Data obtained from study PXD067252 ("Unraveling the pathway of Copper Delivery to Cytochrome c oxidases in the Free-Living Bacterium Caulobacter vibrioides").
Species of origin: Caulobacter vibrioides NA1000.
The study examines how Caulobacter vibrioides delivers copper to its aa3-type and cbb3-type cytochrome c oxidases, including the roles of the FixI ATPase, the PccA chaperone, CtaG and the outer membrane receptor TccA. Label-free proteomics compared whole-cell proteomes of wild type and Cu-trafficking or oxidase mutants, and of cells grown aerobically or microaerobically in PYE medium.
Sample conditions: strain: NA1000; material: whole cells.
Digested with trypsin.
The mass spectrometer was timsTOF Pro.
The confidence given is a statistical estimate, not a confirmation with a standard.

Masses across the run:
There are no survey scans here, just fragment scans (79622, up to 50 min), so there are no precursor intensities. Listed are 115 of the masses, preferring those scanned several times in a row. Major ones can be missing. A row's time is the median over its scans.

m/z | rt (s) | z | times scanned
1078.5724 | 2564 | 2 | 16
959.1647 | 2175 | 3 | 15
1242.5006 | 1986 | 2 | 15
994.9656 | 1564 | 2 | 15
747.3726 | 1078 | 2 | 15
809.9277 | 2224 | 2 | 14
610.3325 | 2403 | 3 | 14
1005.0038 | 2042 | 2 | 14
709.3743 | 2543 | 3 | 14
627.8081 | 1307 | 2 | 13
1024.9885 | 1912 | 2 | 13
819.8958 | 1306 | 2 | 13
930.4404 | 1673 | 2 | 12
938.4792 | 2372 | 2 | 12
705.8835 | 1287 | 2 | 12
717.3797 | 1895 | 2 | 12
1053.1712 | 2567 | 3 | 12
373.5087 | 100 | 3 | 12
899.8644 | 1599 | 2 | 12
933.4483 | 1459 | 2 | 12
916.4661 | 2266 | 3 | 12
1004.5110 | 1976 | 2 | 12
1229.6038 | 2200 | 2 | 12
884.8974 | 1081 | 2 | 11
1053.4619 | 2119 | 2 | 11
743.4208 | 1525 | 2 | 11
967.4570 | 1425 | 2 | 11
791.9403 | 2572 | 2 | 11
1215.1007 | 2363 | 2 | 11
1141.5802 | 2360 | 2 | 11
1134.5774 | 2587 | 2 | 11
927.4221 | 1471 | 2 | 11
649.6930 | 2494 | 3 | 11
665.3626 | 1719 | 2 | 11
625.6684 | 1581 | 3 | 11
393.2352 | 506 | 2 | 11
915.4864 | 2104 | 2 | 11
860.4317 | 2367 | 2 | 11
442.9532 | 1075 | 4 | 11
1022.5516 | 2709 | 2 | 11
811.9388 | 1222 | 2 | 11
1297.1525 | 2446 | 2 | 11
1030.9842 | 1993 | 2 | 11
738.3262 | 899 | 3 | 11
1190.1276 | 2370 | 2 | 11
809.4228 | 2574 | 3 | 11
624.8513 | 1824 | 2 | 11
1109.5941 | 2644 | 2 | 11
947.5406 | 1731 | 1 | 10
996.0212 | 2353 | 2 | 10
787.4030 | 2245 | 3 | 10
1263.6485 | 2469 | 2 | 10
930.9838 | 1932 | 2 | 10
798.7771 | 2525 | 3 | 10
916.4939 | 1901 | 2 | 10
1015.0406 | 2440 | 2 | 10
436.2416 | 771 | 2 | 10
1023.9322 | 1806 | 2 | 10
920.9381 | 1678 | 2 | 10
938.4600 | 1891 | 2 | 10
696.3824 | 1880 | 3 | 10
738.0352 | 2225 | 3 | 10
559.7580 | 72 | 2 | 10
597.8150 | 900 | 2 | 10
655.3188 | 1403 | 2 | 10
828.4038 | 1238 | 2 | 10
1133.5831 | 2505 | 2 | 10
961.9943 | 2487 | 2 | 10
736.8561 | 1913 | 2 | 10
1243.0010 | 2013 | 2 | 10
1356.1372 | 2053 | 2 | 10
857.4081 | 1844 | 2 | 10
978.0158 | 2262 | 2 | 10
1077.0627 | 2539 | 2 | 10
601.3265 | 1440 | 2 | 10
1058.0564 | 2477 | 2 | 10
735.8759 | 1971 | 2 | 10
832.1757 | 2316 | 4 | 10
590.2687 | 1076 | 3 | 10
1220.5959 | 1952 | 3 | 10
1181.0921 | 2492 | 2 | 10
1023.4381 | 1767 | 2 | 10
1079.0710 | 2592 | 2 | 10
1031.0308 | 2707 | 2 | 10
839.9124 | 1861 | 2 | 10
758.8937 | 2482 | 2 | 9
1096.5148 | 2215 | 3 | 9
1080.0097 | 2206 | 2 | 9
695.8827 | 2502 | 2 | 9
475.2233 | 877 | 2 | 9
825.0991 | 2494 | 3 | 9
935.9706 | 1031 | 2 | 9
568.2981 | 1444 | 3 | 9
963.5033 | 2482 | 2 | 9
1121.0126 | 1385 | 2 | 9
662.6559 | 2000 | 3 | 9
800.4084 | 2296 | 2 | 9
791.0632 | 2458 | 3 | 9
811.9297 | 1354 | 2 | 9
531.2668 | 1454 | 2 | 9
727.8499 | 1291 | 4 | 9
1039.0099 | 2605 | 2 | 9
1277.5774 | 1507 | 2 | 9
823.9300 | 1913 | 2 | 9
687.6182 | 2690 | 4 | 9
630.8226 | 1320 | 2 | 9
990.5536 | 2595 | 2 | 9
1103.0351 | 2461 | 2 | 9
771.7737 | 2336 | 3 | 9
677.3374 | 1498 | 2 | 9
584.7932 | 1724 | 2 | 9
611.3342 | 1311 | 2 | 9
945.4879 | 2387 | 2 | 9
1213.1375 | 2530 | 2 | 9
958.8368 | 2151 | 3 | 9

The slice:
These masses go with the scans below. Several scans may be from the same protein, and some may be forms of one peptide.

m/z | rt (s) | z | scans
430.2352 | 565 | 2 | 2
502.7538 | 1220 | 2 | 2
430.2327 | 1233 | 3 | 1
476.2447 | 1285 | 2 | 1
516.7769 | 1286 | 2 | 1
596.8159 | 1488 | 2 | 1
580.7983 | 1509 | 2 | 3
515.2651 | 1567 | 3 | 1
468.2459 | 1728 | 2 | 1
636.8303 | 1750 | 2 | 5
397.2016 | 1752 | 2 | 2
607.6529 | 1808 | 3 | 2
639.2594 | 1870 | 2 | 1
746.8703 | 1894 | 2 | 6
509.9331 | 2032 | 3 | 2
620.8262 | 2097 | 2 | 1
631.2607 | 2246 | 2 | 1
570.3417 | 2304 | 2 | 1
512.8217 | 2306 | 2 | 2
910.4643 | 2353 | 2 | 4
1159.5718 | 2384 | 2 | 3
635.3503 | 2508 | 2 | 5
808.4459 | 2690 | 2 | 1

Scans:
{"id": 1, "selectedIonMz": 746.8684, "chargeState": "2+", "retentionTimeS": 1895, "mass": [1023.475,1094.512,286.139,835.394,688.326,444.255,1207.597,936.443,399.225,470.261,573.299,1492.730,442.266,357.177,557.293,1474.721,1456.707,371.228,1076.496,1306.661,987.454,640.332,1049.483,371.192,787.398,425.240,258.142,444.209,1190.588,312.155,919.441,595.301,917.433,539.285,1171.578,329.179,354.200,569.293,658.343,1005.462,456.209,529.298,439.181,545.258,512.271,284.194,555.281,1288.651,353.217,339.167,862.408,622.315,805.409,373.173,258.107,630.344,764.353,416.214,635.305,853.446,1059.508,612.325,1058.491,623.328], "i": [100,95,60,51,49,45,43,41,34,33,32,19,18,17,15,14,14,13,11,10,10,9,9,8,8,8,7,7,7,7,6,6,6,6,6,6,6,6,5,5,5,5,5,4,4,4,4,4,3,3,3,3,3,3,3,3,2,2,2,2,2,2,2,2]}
Match: GEVIASTFDEPATR - very high, 99%
Fragment matches:
1023.475  y9
1094.512  y10
286.139  b3
835.394  y7
688.326  y6
444.255  y4
1207.597  y11
936.443  y8
399.225  b4
470.261  b5
573.299  y5
1492.730  parent
442.266  a5
557.293  b6
371.228  a4
1076.496  y10-H2O
1306.661  y12
640.332  b7-H2O
1049.483  b10
787.398  b8-H2O
258.142  a3
595.301  y11-H2O^2
539.285  b6-H2O
658.343  b7
1005.462  y9-H2O
529.298  a6
1288.651  y12-H2O
805.409  b8
630.344  a7

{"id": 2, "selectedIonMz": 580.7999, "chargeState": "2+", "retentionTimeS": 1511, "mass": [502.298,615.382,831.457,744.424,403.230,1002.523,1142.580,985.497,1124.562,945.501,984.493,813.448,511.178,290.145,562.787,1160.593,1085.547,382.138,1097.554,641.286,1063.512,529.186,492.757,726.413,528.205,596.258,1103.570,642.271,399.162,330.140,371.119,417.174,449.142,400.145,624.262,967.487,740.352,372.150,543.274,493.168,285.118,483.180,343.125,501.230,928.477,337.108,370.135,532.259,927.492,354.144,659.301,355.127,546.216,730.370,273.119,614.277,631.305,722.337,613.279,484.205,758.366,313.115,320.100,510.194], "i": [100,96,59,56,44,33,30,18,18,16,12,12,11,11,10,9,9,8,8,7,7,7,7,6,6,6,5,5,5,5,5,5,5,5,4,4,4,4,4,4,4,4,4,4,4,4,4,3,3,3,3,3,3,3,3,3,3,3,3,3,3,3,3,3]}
Match: GTGNSEIVLDR - very high, 99%
Fragment matches:
502.298  y4
615.382  y5
831.457  y7
744.424  y6
403.230  y3
1002.523  y9
985.497  y9-NH3
945.501  y8
813.448  y7-H2O
290.145  y2
1160.593  parent
641.286  b7-H2O
529.186  b6-NH3
492.757  y9-H2O^2
726.413  y6-H2O
528.205  b6-H2O
1103.570  y10
642.271  b7-NH3
399.162  b5-H2O
330.140  b4
417.174  b5
400.145  b5-NH3
740.352  b8-H2O
928.477  y8-NH3
927.492  y8-H2O
659.301  b7
546.216  b6
730.370  a8
273.119  y2-NH3
631.305  a7
758.366  b8
313.115  b4-NH3

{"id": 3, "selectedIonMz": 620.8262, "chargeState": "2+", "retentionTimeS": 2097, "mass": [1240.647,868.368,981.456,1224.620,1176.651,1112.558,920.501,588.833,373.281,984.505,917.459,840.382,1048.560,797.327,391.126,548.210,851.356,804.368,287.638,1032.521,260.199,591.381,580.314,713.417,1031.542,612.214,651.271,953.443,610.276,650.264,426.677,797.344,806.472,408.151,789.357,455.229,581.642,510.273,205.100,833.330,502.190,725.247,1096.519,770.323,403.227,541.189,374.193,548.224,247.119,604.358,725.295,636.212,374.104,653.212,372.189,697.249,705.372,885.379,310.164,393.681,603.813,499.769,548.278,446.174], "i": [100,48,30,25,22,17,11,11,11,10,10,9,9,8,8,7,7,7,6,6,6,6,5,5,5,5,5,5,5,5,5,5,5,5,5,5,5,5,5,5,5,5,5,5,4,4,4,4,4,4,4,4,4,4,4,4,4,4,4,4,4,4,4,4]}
Match: KQDM(+15.99)MFAILK - moderate, 75%; else KQDMM(+15.99)FAILK - very low, 20%
Positional isomers that this scan does not fully resolve.
Fragment matches for the leading candidate:
1240.647  parent
868.368  b7
981.456  b8
1112.558  y9
373.281  y3
984.505  y8
917.459  b8-CH4SO
797.327  b6
391.126  int. QDM(+15.99)
851.356  b7-NH3
804.368  b7-CH4SO
260.199  y2
591.381  y5
650.264  b5
455.229  b4-CH4SO
502.190  b4-NH3
372.189  b3

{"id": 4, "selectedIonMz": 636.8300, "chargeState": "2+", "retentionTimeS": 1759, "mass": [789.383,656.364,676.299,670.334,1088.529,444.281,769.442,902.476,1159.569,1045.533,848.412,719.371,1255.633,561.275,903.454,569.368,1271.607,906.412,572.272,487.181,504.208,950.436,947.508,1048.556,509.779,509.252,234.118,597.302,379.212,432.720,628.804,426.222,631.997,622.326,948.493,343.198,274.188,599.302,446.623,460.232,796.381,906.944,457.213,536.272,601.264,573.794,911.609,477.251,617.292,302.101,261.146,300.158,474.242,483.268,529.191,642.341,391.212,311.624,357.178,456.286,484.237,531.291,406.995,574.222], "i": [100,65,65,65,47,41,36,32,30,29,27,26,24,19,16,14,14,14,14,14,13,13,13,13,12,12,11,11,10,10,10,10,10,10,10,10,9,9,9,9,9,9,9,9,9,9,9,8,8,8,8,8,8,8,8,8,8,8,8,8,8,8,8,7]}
Match: LNM(+15.99)ELPDPTVK - high, 85%; else LAGELLDASNNR - very low, 5%
The evidence is split between these peptides.
Fragment matches for the leading candidate:
656.364  y6
444.281  y4
769.442  y7
1159.569  y10
1045.533  y9
487.181  b4-NH3
504.208  b4
617.292  b5

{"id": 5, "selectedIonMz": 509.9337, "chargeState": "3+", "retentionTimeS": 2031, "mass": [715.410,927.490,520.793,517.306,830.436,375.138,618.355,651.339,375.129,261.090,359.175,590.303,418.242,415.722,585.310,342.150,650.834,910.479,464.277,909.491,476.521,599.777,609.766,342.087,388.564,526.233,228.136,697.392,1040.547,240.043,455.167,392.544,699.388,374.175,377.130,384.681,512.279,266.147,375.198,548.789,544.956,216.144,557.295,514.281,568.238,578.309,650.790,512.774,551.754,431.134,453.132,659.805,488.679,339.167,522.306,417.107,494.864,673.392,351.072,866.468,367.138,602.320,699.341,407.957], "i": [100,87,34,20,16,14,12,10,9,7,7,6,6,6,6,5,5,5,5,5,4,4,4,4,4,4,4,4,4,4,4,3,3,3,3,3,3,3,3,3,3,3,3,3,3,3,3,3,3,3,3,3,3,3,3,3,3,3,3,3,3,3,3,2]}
Match: LNMELPDPTVKDR - very high, 99%
Fragment matches:
715.410  y6
927.490  y8
520.793  y9^2
517.306  y4
830.436  y7
618.355  y5
261.090  int. ME
359.175  b3
418.242  y3
415.722  y7^2
585.310  y10^2
342.150  b3-NH3
650.834  y11^2
910.479  y8-NH3
909.491  y8-H2O
228.136  b2
697.392  y6-H2O
374.175  int. MEL
512.279  y9-NH3^2
699.341  y12-NH3^2

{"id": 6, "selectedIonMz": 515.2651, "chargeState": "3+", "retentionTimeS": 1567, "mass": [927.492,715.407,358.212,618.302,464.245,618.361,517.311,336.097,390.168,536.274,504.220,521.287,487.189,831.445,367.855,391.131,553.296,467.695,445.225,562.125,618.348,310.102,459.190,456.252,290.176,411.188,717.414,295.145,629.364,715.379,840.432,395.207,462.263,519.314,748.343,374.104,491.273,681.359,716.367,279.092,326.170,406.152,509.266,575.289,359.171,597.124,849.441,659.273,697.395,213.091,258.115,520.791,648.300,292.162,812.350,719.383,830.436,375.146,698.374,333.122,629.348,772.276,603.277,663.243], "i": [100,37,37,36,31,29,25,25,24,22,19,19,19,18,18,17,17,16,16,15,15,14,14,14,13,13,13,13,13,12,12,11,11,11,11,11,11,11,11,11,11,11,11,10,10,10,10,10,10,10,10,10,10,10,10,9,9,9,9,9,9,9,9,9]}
Compared with scan 5, the neutral mass is about 15.99 Da heavier. The peaks in common include that scan's y4, y5, y6, y7, y8 and y9^2.
Match: LNM(+15.99)ELPDPTVKDR - very high, 99%
Fragment matches:
927.492  y8
715.407  y6
358.212  y6^2
464.245  y8^2
618.361  y5
517.311  y4
390.168  int. M(+15.99)EL
504.220  b4
487.189  b4-NH3
391.131  int. NM(+15.99)E
553.296  b5-CH4SO
411.188  int. PDPT
326.170  int. LPD
509.266  parent-H2O^3
697.395  y6-H2O
520.791  y9^2
812.350  b7-NH3
830.436  y7
698.374  y6-NH3

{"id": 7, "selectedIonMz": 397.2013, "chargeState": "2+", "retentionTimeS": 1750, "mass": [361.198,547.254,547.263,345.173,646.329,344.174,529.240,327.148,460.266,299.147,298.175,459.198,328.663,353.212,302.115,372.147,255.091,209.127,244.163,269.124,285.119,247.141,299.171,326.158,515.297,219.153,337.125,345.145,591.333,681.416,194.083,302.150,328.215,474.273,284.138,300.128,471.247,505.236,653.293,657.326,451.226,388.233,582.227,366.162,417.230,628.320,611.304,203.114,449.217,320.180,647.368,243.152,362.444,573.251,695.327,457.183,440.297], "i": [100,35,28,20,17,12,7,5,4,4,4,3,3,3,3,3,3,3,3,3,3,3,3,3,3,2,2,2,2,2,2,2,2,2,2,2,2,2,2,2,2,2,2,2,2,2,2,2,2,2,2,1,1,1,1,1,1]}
Match: unknown

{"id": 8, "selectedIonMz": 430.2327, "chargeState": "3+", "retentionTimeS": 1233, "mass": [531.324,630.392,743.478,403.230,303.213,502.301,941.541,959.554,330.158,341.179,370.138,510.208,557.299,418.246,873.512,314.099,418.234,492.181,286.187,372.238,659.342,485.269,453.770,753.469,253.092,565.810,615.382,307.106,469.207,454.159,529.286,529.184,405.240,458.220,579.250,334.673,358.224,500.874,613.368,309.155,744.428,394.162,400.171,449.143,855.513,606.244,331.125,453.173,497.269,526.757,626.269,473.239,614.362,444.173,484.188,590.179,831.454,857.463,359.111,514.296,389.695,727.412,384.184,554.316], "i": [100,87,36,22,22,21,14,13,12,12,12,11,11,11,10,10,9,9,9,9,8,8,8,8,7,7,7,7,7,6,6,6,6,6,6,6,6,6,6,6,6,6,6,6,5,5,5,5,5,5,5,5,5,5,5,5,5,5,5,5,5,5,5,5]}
Compared with scan 2, the neutral mass is about 128.09 Da heavier. Shifted by that mass: scan 2's y3 to 531.324 (y4 here), y4 to 630.392 (y5 here), y5 to 743.478 (y6 here), y7 to 959.554 (y8 here).
Match: GTGNSEIVLDRK - very high, 99%
Fragment matches:
531.324  y4
630.392  y5
743.478  y6
303.213  y2
941.541  y8-H2O
959.554  y8
557.299  y10-NH3^2
286.187  y2-NH3
372.238  y6^2
565.810  y10^2
529.184  b6-NH3
613.368  y5-NH3
331.125  int. NSE
514.296  y4-NH3

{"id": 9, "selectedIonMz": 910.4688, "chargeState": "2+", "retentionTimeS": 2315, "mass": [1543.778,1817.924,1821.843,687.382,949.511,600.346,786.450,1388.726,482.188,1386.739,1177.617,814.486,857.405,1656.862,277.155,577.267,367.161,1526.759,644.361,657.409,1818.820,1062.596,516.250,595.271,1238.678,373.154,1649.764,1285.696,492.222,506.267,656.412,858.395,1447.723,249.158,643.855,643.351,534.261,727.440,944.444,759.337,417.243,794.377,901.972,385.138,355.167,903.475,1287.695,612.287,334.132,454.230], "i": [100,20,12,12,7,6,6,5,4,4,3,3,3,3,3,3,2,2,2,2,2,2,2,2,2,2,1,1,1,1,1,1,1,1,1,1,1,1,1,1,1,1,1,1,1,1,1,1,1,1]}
Match: YLPGPDDIYVSPSQIR - very high, 99%
Fragment matches:
1543.778  y14
687.382  y6
949.511  y8
600.346  y5
786.450  y7
482.188  int. PGPDD
1177.617  y10
1656.862  y15
277.155  b2
367.161  int. PGPD
1526.759  y14-NH3
1062.596  y9
595.271  int. PGPDDI
249.158  a2
385.138  int. GPDD

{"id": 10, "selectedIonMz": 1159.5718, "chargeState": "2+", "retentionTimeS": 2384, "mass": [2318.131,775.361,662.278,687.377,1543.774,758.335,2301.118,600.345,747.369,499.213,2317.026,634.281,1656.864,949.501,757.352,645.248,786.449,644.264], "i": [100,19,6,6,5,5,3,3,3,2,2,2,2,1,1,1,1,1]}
Compared with scan 9, this peptide measures about 498.21 Da heavier. Shared peaks include that scan's y5, y6, y7, y8, y14 and y15. Shifted by that mass: that scan's b2 to 775.361 (b7 here).
Match: SPEANYLPGPDDIYVSPSQIR - high, 90%
Fragment matches:
2318.131  parent
775.361  b7
662.278  b6
687.377  y6
1543.774  y14
758.335  b7-NH3
600.345  y5
747.369  a7
499.213  b5
634.281  a6
1656.864  y15
949.501  y8
757.352  b7-H2O
645.248  b6-NH3
786.449  y7
644.264  b6-H2O

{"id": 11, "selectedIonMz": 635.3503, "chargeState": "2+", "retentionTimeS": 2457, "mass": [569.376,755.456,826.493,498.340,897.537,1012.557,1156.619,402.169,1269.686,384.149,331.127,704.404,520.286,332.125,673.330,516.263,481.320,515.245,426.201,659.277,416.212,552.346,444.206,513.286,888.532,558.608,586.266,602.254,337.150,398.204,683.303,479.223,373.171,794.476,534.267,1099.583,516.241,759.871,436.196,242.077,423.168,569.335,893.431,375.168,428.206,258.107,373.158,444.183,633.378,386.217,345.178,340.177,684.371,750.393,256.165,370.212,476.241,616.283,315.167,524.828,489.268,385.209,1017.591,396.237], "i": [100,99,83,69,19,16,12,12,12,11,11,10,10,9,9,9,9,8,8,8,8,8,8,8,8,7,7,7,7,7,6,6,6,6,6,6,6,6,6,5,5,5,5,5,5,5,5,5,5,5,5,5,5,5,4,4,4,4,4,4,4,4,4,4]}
Match: LGSDAAWAPLLR - very high, 99%
Fragment matches:
569.376  y5
755.456  y6
826.493  y7
498.340  y4
897.537  y8
1012.557  y9
1156.619  y11
331.127  int. GSDA
515.245  b6
426.201  b5-H2O
416.212  a5
552.346  y5-NH3
444.206  b5
373.171  b4
1099.583  y10
258.107  int. DAA
345.178  a4

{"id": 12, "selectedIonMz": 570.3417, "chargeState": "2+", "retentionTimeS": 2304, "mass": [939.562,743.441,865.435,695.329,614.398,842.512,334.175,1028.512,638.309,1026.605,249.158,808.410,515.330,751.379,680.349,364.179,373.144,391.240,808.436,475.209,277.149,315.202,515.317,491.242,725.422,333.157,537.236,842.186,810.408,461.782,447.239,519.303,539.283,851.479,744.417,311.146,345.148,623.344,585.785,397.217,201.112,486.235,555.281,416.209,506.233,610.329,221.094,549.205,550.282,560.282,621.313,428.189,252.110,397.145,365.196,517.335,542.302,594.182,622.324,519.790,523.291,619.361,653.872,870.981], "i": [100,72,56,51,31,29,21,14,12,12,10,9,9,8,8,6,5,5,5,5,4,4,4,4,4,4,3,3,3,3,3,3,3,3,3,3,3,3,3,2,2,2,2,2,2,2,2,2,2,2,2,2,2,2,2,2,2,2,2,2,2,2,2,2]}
Match: LSPVEVNLLR - very high, 99%
Fragment matches:
939.562  y8
743.441  y6
614.398  y5
842.512  y7
515.330  y4
539.283  int. PVEVN
Probable second peptide in the scan: LYGLGFQMGR/2 at m/z 571.29, with b3 334.175, y4 491.242, y5 638.309, y6 695.329, y7 808.410, y8 865.435

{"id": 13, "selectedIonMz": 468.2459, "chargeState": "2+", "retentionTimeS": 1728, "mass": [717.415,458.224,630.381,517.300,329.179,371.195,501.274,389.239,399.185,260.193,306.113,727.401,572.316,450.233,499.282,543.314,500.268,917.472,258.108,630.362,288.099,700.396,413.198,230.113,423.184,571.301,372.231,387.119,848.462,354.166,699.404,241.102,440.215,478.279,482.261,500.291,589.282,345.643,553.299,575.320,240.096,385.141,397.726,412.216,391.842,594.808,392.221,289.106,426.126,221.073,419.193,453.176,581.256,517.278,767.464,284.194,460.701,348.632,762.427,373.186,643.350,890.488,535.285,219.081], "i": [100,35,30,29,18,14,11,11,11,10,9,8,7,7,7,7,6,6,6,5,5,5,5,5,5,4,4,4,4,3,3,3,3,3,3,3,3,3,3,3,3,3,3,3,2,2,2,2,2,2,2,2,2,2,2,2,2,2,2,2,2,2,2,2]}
Match: SMSLQELK - very high, 99%
Fragment matches:
717.415  y6
458.224  int. SLQE
630.381  y5
517.300  y4
371.195  int. LQE
389.239  y3
260.193  y2
306.113  b3
499.282  y4-H2O
500.268  y4-NH3
258.108  int. QE
288.099  b3-H2O
700.396  y6-NH3
230.113  int. QE-CO
848.462  y7
699.404  y6-H2O
419.193  b4
219.081  b2

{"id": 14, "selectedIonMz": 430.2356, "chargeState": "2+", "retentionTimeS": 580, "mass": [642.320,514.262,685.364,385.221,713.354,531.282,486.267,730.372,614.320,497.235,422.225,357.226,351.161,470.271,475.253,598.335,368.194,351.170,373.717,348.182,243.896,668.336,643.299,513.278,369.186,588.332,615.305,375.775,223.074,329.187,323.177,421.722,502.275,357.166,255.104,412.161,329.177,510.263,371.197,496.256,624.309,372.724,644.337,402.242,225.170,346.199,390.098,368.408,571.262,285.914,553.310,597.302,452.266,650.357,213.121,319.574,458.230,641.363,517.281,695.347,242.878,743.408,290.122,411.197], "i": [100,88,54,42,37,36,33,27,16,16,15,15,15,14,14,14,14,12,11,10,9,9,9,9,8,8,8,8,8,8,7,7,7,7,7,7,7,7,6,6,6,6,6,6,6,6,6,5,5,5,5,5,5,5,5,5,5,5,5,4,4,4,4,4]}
Match: DRIEQAK - moderate, 70%; else DRLEQAK - very low, 30%
I/L variants: identical fragment masses.
Fragment matches for the leading candidate:
642.320  b5
514.262  b4
685.364  a6
385.221  b3
713.354  b6
486.267  a4
497.235  b4-NH3
357.226  a3
475.253  y4
368.194  b3-NH3
348.182  b6-H2O^2
588.332  y5
329.187  y3-NH3
421.722  parent-NH3^2
255.104  b2-NH3
496.256  b4-H2O
624.309  b5-H2O
372.724  y6^2
458.230  y4-NH3
695.347  b6-H2O

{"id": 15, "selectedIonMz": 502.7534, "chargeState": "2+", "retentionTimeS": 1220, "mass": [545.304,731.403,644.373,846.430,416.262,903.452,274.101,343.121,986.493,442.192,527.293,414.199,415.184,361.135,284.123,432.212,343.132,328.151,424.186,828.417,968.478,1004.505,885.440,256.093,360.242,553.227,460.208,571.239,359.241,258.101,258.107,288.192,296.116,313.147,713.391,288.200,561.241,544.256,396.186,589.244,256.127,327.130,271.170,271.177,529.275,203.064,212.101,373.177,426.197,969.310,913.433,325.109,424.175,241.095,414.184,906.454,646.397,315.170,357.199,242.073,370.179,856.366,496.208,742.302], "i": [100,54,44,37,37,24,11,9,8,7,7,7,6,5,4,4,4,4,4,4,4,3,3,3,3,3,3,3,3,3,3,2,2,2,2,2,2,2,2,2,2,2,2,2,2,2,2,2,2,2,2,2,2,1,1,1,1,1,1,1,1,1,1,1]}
Match: TGDSVEGAIR - very high, 99%
Fragment matches:
545.304  y5
731.403  y7
644.373  y6
846.430  y8
416.262  y4
903.452  y9
274.101  b3
343.121  b4-H2O
442.192  b5-H2O
527.293  y5-H2O
361.135  b4
828.417  y8-H2O
1004.505  parent
885.440  y9-H2O
256.093  b3-H2O
460.208  b5
571.239  b6-H2O
359.241  y3
258.107  int. EGA
713.391  y7-H2O
288.200  y2
589.244  b6
271.177  y2-NH3
203.064  int. DS
357.199  y7-H2O^2

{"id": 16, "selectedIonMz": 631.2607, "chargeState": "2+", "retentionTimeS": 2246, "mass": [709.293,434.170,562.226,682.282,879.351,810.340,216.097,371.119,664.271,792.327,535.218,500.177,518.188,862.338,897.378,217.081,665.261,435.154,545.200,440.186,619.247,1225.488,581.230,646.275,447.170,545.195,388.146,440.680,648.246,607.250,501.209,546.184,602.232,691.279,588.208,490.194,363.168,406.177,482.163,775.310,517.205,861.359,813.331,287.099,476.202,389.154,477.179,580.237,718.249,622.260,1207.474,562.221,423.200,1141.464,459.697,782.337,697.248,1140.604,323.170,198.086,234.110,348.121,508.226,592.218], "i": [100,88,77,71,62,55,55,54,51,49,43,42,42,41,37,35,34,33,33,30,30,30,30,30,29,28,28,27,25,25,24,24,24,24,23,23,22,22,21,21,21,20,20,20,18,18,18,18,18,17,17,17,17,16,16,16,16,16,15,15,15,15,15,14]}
Match: TNGDFFQSMNT - very high, 99%
Fragment matches:
709.293  y6-H2O
434.170  y4-H2O
562.226  y5-H2O
682.282  b6
879.351  b8-H2O
810.340  b7
216.097  b2
371.119  b4-NH3
664.271  b6-H2O
792.327  b7-H2O
535.218  b5
518.188  b5-NH3
897.378  b8
217.081  y2-NH3
665.261  b6-NH3
435.154  y4-NH3
388.146  b4
363.168  int. FQS
517.205  b5-H2O
287.099  int. NGD
580.237  y5
622.260  parent-H2O^2
423.200  int. FFQ
198.086  b2-H2O
234.110  y2
348.121  y3-NH3

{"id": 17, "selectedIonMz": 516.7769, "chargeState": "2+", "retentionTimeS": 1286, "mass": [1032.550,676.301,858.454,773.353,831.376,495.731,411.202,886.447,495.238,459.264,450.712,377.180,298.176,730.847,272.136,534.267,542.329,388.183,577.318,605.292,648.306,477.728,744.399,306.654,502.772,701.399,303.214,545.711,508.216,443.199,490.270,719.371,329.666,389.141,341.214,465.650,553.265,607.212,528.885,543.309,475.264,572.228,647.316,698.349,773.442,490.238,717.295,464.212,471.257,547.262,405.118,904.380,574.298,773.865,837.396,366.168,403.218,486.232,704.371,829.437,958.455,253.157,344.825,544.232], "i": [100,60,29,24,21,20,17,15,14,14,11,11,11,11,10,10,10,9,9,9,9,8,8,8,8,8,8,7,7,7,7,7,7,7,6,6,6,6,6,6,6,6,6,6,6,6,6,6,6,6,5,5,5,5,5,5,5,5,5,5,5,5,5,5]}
Match: DRFAGEPLK - very high, 99%
Fragment matches:
1032.550  parent
676.301  b6
773.353  b7
886.447  b8
459.264  y8^2
272.136  b2
648.306  a6
744.399  y7-NH3
543.309  y5
490.238  b4
547.262  b5

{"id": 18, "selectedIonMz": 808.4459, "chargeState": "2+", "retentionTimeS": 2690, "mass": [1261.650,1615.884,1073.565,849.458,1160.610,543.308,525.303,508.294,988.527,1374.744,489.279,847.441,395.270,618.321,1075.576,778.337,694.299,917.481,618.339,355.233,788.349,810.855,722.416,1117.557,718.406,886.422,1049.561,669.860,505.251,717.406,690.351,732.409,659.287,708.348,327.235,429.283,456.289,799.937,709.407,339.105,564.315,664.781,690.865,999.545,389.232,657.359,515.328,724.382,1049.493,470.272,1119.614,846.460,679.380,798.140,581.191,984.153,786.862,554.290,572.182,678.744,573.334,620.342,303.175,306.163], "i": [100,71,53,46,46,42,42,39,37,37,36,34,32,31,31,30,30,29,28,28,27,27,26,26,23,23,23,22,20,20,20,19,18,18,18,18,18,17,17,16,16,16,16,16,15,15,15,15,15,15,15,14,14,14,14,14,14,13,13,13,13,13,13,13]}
Match: GLALTSGGLEVLQAMR - very high, 99%
Fragment matches:
1261.650  y12
1615.884  parent
1073.565  y10
1160.610  y11
543.308  b6
525.303  b6-H2O
1374.744  y13
618.339  y5
355.233  b4
505.251  y4
717.406  y6
456.289  b5
799.937  parent-NH3^2
999.545  y9-NH3
657.359  b8
846.460  y7
306.163  y2
Probable second peptide in the scan: TLEGVEAWIEAGVSR/2 at m/z 808.92, with y5 489.279, y6 618.321, y8 917.481, y9 988.527, y10 1117.557

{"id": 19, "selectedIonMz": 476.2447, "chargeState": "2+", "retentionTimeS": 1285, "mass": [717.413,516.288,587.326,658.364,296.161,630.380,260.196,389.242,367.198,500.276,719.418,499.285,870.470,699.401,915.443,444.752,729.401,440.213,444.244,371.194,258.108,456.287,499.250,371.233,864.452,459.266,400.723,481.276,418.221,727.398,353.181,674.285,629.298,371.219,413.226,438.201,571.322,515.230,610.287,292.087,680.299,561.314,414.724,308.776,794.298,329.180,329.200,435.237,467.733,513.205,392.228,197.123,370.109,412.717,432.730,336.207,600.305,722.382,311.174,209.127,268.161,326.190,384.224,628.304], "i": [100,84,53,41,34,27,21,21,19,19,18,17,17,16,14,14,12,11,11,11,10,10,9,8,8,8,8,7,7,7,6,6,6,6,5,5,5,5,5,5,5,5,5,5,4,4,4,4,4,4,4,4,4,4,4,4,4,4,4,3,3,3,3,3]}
Against scan 13, this peptide measures about 16.00 Da heavier. The peaks in common include scan 13's y2, y3, y5 and y6. Moved by the same mass: that scan's y7 to 864.452.
Match: SM(+15.99)SLQELK - very high, 99%
Fragment matches:
717.413  y6
630.380  y5
260.196  y2
389.242  y3
500.276  y4-NH3
499.285  y4-H2O
699.401  y6-H2O
444.244  parent-CH4SO^2
371.194  b4-CH4SO
258.108  b3-CH4SO
499.250  b5-CH4SO
371.233  y3-H2O
864.452  y7
674.285  b6-H2O
329.180  int. SLQ
467.733  parent-NH3^2
432.730  y7^2
311.174  int. SLQ-H2O

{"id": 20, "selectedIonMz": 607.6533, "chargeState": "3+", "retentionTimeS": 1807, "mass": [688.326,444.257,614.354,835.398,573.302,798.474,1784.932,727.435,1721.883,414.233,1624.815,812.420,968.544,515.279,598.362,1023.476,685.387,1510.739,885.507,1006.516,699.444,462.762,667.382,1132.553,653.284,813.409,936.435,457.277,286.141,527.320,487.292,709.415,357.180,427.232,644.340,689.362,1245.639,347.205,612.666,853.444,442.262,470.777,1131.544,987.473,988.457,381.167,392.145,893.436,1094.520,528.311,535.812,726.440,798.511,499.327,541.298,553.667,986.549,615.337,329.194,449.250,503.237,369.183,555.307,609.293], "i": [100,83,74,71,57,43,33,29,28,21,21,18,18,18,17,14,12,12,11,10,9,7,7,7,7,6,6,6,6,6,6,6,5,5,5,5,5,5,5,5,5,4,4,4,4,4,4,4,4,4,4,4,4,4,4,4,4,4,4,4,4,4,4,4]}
Against scan 1, the neutral mass is about 328.22 Da heavier. Recurring here: scan 1's y4, y5, y6, y7, y8, y9 and y10. Shifted by that mass: scan 1's b3 to 614.354 (b6 here), b4 to 727.435 (b7 here), b5 to 798.474 (b8 here), b6 to 885.507 (b9 here), b7 to 986.549 (b10 here).
Match: TVKGEVIASTFDEPATR - very high, 99%
Fragment matches:
688.326  y6
444.257  y4
614.354  b6
835.398  y7
573.302  y5
798.474  b8
727.435  b7
414.233  int. VKGE
968.544  b10-H2O
515.279  b5
1023.476  y9
885.507  b9
699.444  a7
936.435  y8
286.141  int. GEV
487.292  a5
427.232  y4-NH3
347.205  y3
392.145  int. FDE
1094.520  y10
986.549  b10
329.194  y3-H2O
503.237  y9-H2O^2

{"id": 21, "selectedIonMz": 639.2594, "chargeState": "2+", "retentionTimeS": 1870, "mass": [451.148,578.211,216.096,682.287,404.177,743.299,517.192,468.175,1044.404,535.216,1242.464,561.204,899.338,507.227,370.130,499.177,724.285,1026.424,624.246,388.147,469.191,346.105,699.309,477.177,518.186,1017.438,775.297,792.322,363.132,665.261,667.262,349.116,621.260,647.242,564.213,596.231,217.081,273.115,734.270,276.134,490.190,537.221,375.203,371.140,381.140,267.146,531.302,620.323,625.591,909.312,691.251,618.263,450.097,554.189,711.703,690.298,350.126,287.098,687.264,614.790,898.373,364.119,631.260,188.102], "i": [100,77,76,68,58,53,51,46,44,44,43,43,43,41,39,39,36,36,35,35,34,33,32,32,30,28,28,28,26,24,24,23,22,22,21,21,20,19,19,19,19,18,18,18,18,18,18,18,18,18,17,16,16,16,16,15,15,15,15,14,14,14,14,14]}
Compared with scan 16, the neutral mass is about 16.00 Da heavier. Recurring here: scan 16's b2, b4, b5 and b6. Moved by the same mass: scan 16's y5 to 596.231.
Match: TNGDFFQSM(+15.99)NT - very high, 99%
Fragment matches:
451.148  y4-NH3
578.211  y5-H2O
216.096  b2
682.287  b6
404.177  y4-CH4SO
743.299  y6
517.192  b5-H2O
468.175  y4
1044.404  b9
535.216  b5
370.130  b4-H2O
388.147  b4
477.177  int. QSM(+15.99)N
518.186  b5-NH3
792.322  b7-H2O
363.132  y3-H2O
665.261  b6-NH3
349.116  int. SM(+15.99)N
596.231  y5
217.081  y2-NH3
273.115  b3
381.140  y3
287.098  int. NGD
364.119  y3-NH3
188.102  a2

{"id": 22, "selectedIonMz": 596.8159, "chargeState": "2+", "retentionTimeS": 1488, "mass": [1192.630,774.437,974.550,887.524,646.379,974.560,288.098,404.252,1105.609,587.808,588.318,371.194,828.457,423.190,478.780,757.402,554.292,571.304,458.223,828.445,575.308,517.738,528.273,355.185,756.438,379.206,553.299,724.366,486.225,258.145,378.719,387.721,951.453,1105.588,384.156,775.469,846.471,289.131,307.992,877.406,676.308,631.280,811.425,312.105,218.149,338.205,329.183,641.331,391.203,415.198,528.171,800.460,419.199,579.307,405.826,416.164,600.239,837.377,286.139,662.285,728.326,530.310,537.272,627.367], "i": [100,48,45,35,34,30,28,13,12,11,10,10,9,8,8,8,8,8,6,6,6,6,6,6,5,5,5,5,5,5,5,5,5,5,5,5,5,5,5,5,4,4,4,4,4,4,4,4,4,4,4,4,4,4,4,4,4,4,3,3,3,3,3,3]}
Against scan 13, this peptide measures about 257.14 Da heavier. Shared peaks include scan 13's b4. Moved by the same mass: that scan's y3 to 646.379 (y5 here), y4 to 774.437 (y6 here), y5 to 887.524 (y7 here), y6 to 974.550 (y8 here), y7 to 1105.588 (y9 here).
Match: SMSLQELKEK - very high, 99%
Fragment matches:
1192.630  parent
774.437  y6
974.550  y8
887.524  y7
646.379  y5
288.098  b3-H2O
404.252  y3
587.808  parent-H2O^2
371.194  int. LQE
478.780  y8-H2O^2
757.402  y6-NH3
458.223  int. SLQE
756.438  y6-H2O
379.206  y6-NH3^2
553.299  y9^2
258.145  y2-H2O
378.719  y6-H2O^2
387.721  y6^2
1105.588  y9
676.308  b6
329.183  int. SLQ
391.203  a4
419.199  b4

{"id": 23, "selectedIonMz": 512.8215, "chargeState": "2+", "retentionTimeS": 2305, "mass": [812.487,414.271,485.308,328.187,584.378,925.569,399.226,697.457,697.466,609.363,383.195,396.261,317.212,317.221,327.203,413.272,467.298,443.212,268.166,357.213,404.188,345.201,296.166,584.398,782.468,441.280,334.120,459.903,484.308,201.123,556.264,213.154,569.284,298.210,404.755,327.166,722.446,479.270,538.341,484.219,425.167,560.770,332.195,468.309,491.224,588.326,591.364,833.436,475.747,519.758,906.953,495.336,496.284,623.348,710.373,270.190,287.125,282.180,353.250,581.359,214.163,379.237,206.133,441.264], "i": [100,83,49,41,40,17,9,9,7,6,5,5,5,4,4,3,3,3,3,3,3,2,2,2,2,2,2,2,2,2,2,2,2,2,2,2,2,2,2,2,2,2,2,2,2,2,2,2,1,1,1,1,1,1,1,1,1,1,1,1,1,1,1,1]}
Match: VIDIVAPLGK - very high, 99%
Fragment matches:
812.487  y8
414.271  y4
485.308  y5
328.187  b3
584.378  y6
925.569  y9
399.226  int. DIVA
697.457  y7
396.261  y4-H2O
317.221  y3
268.166  int. VAP
282.180  int. APL

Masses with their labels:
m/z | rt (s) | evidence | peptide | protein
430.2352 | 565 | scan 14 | DRIEQAK (I or L uncertain) | CC_3178
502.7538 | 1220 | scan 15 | TGDSVEGAIR | rho
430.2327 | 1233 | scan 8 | GTGNSEIVLDRK | rho
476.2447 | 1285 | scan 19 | SM(+15.99)SLQELK | rho
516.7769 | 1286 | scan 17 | DRFAGEPLK | NAD(FAD)-utilizing dehydrogenase (A0A0H3C4C5)
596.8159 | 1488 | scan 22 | SMSLQELKEK | rho
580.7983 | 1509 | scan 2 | GTGNSEIVLDR | rho
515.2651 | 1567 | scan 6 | LNM(+15.99)ELPDPTVKDR | rho
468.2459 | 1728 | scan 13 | SMSLQELK | rho
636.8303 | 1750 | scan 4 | LNM(+15.99)ELPDPTVK | rho
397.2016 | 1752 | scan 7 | unknown | -
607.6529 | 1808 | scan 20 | TVKGEVIASTFDEPATR | rho
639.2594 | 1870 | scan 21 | TNGDFFQSM(+15.99)NT | rho
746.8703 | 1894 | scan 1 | GEVIASTFDEPATR | rho
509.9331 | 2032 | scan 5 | LNMELPDPTVKDR | rho
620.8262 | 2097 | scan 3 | KQDM(+15.99)MFAILK (site uncertain) | rho
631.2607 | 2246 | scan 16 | TNGDFFQSMNT | rho
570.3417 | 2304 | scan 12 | LSPVEVNLLR | NAD(FAD)-utilizing dehydrogenase (A0A0H3C4C5)
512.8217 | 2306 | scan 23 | VIDIVAPLGK | rho
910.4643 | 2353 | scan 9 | YLPGPDDIYVSPSQIR | rho
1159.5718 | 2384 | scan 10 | SPEANYLPGPDDIYVSPSQIR | rho
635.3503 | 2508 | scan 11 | LGSDAAWAPLLR | NAD(FAD)-utilizing dehydrogenase (A0A0H3C4C5)
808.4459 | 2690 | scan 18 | GLALTSGGLEVLQAMR | LysR-family transcriptional regulator (A0A0H3C926)

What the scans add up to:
- Scans 1, 2, 3, 4, 5, 6, 8, 9, 10, 13, 15, 16, 19, 20, 21, 22 and 23: 14 peptides of Transcription termination factor Rho (rho, A0A0H3CG88). These scans cover residues 59-68, 90-99, 126-146, 152-161, 204-216, 220-229, 281-297, 396-407 and 467-477 of its 477 residues.
- Scans 11, 12 and 17: 3 peptides of NAD(FAD)-utilizing dehydrogenase (CCNA_00674, A0A0H3C4C5). These scans cover residues 186-197, 223-231 and 312-321 of its 415 residues.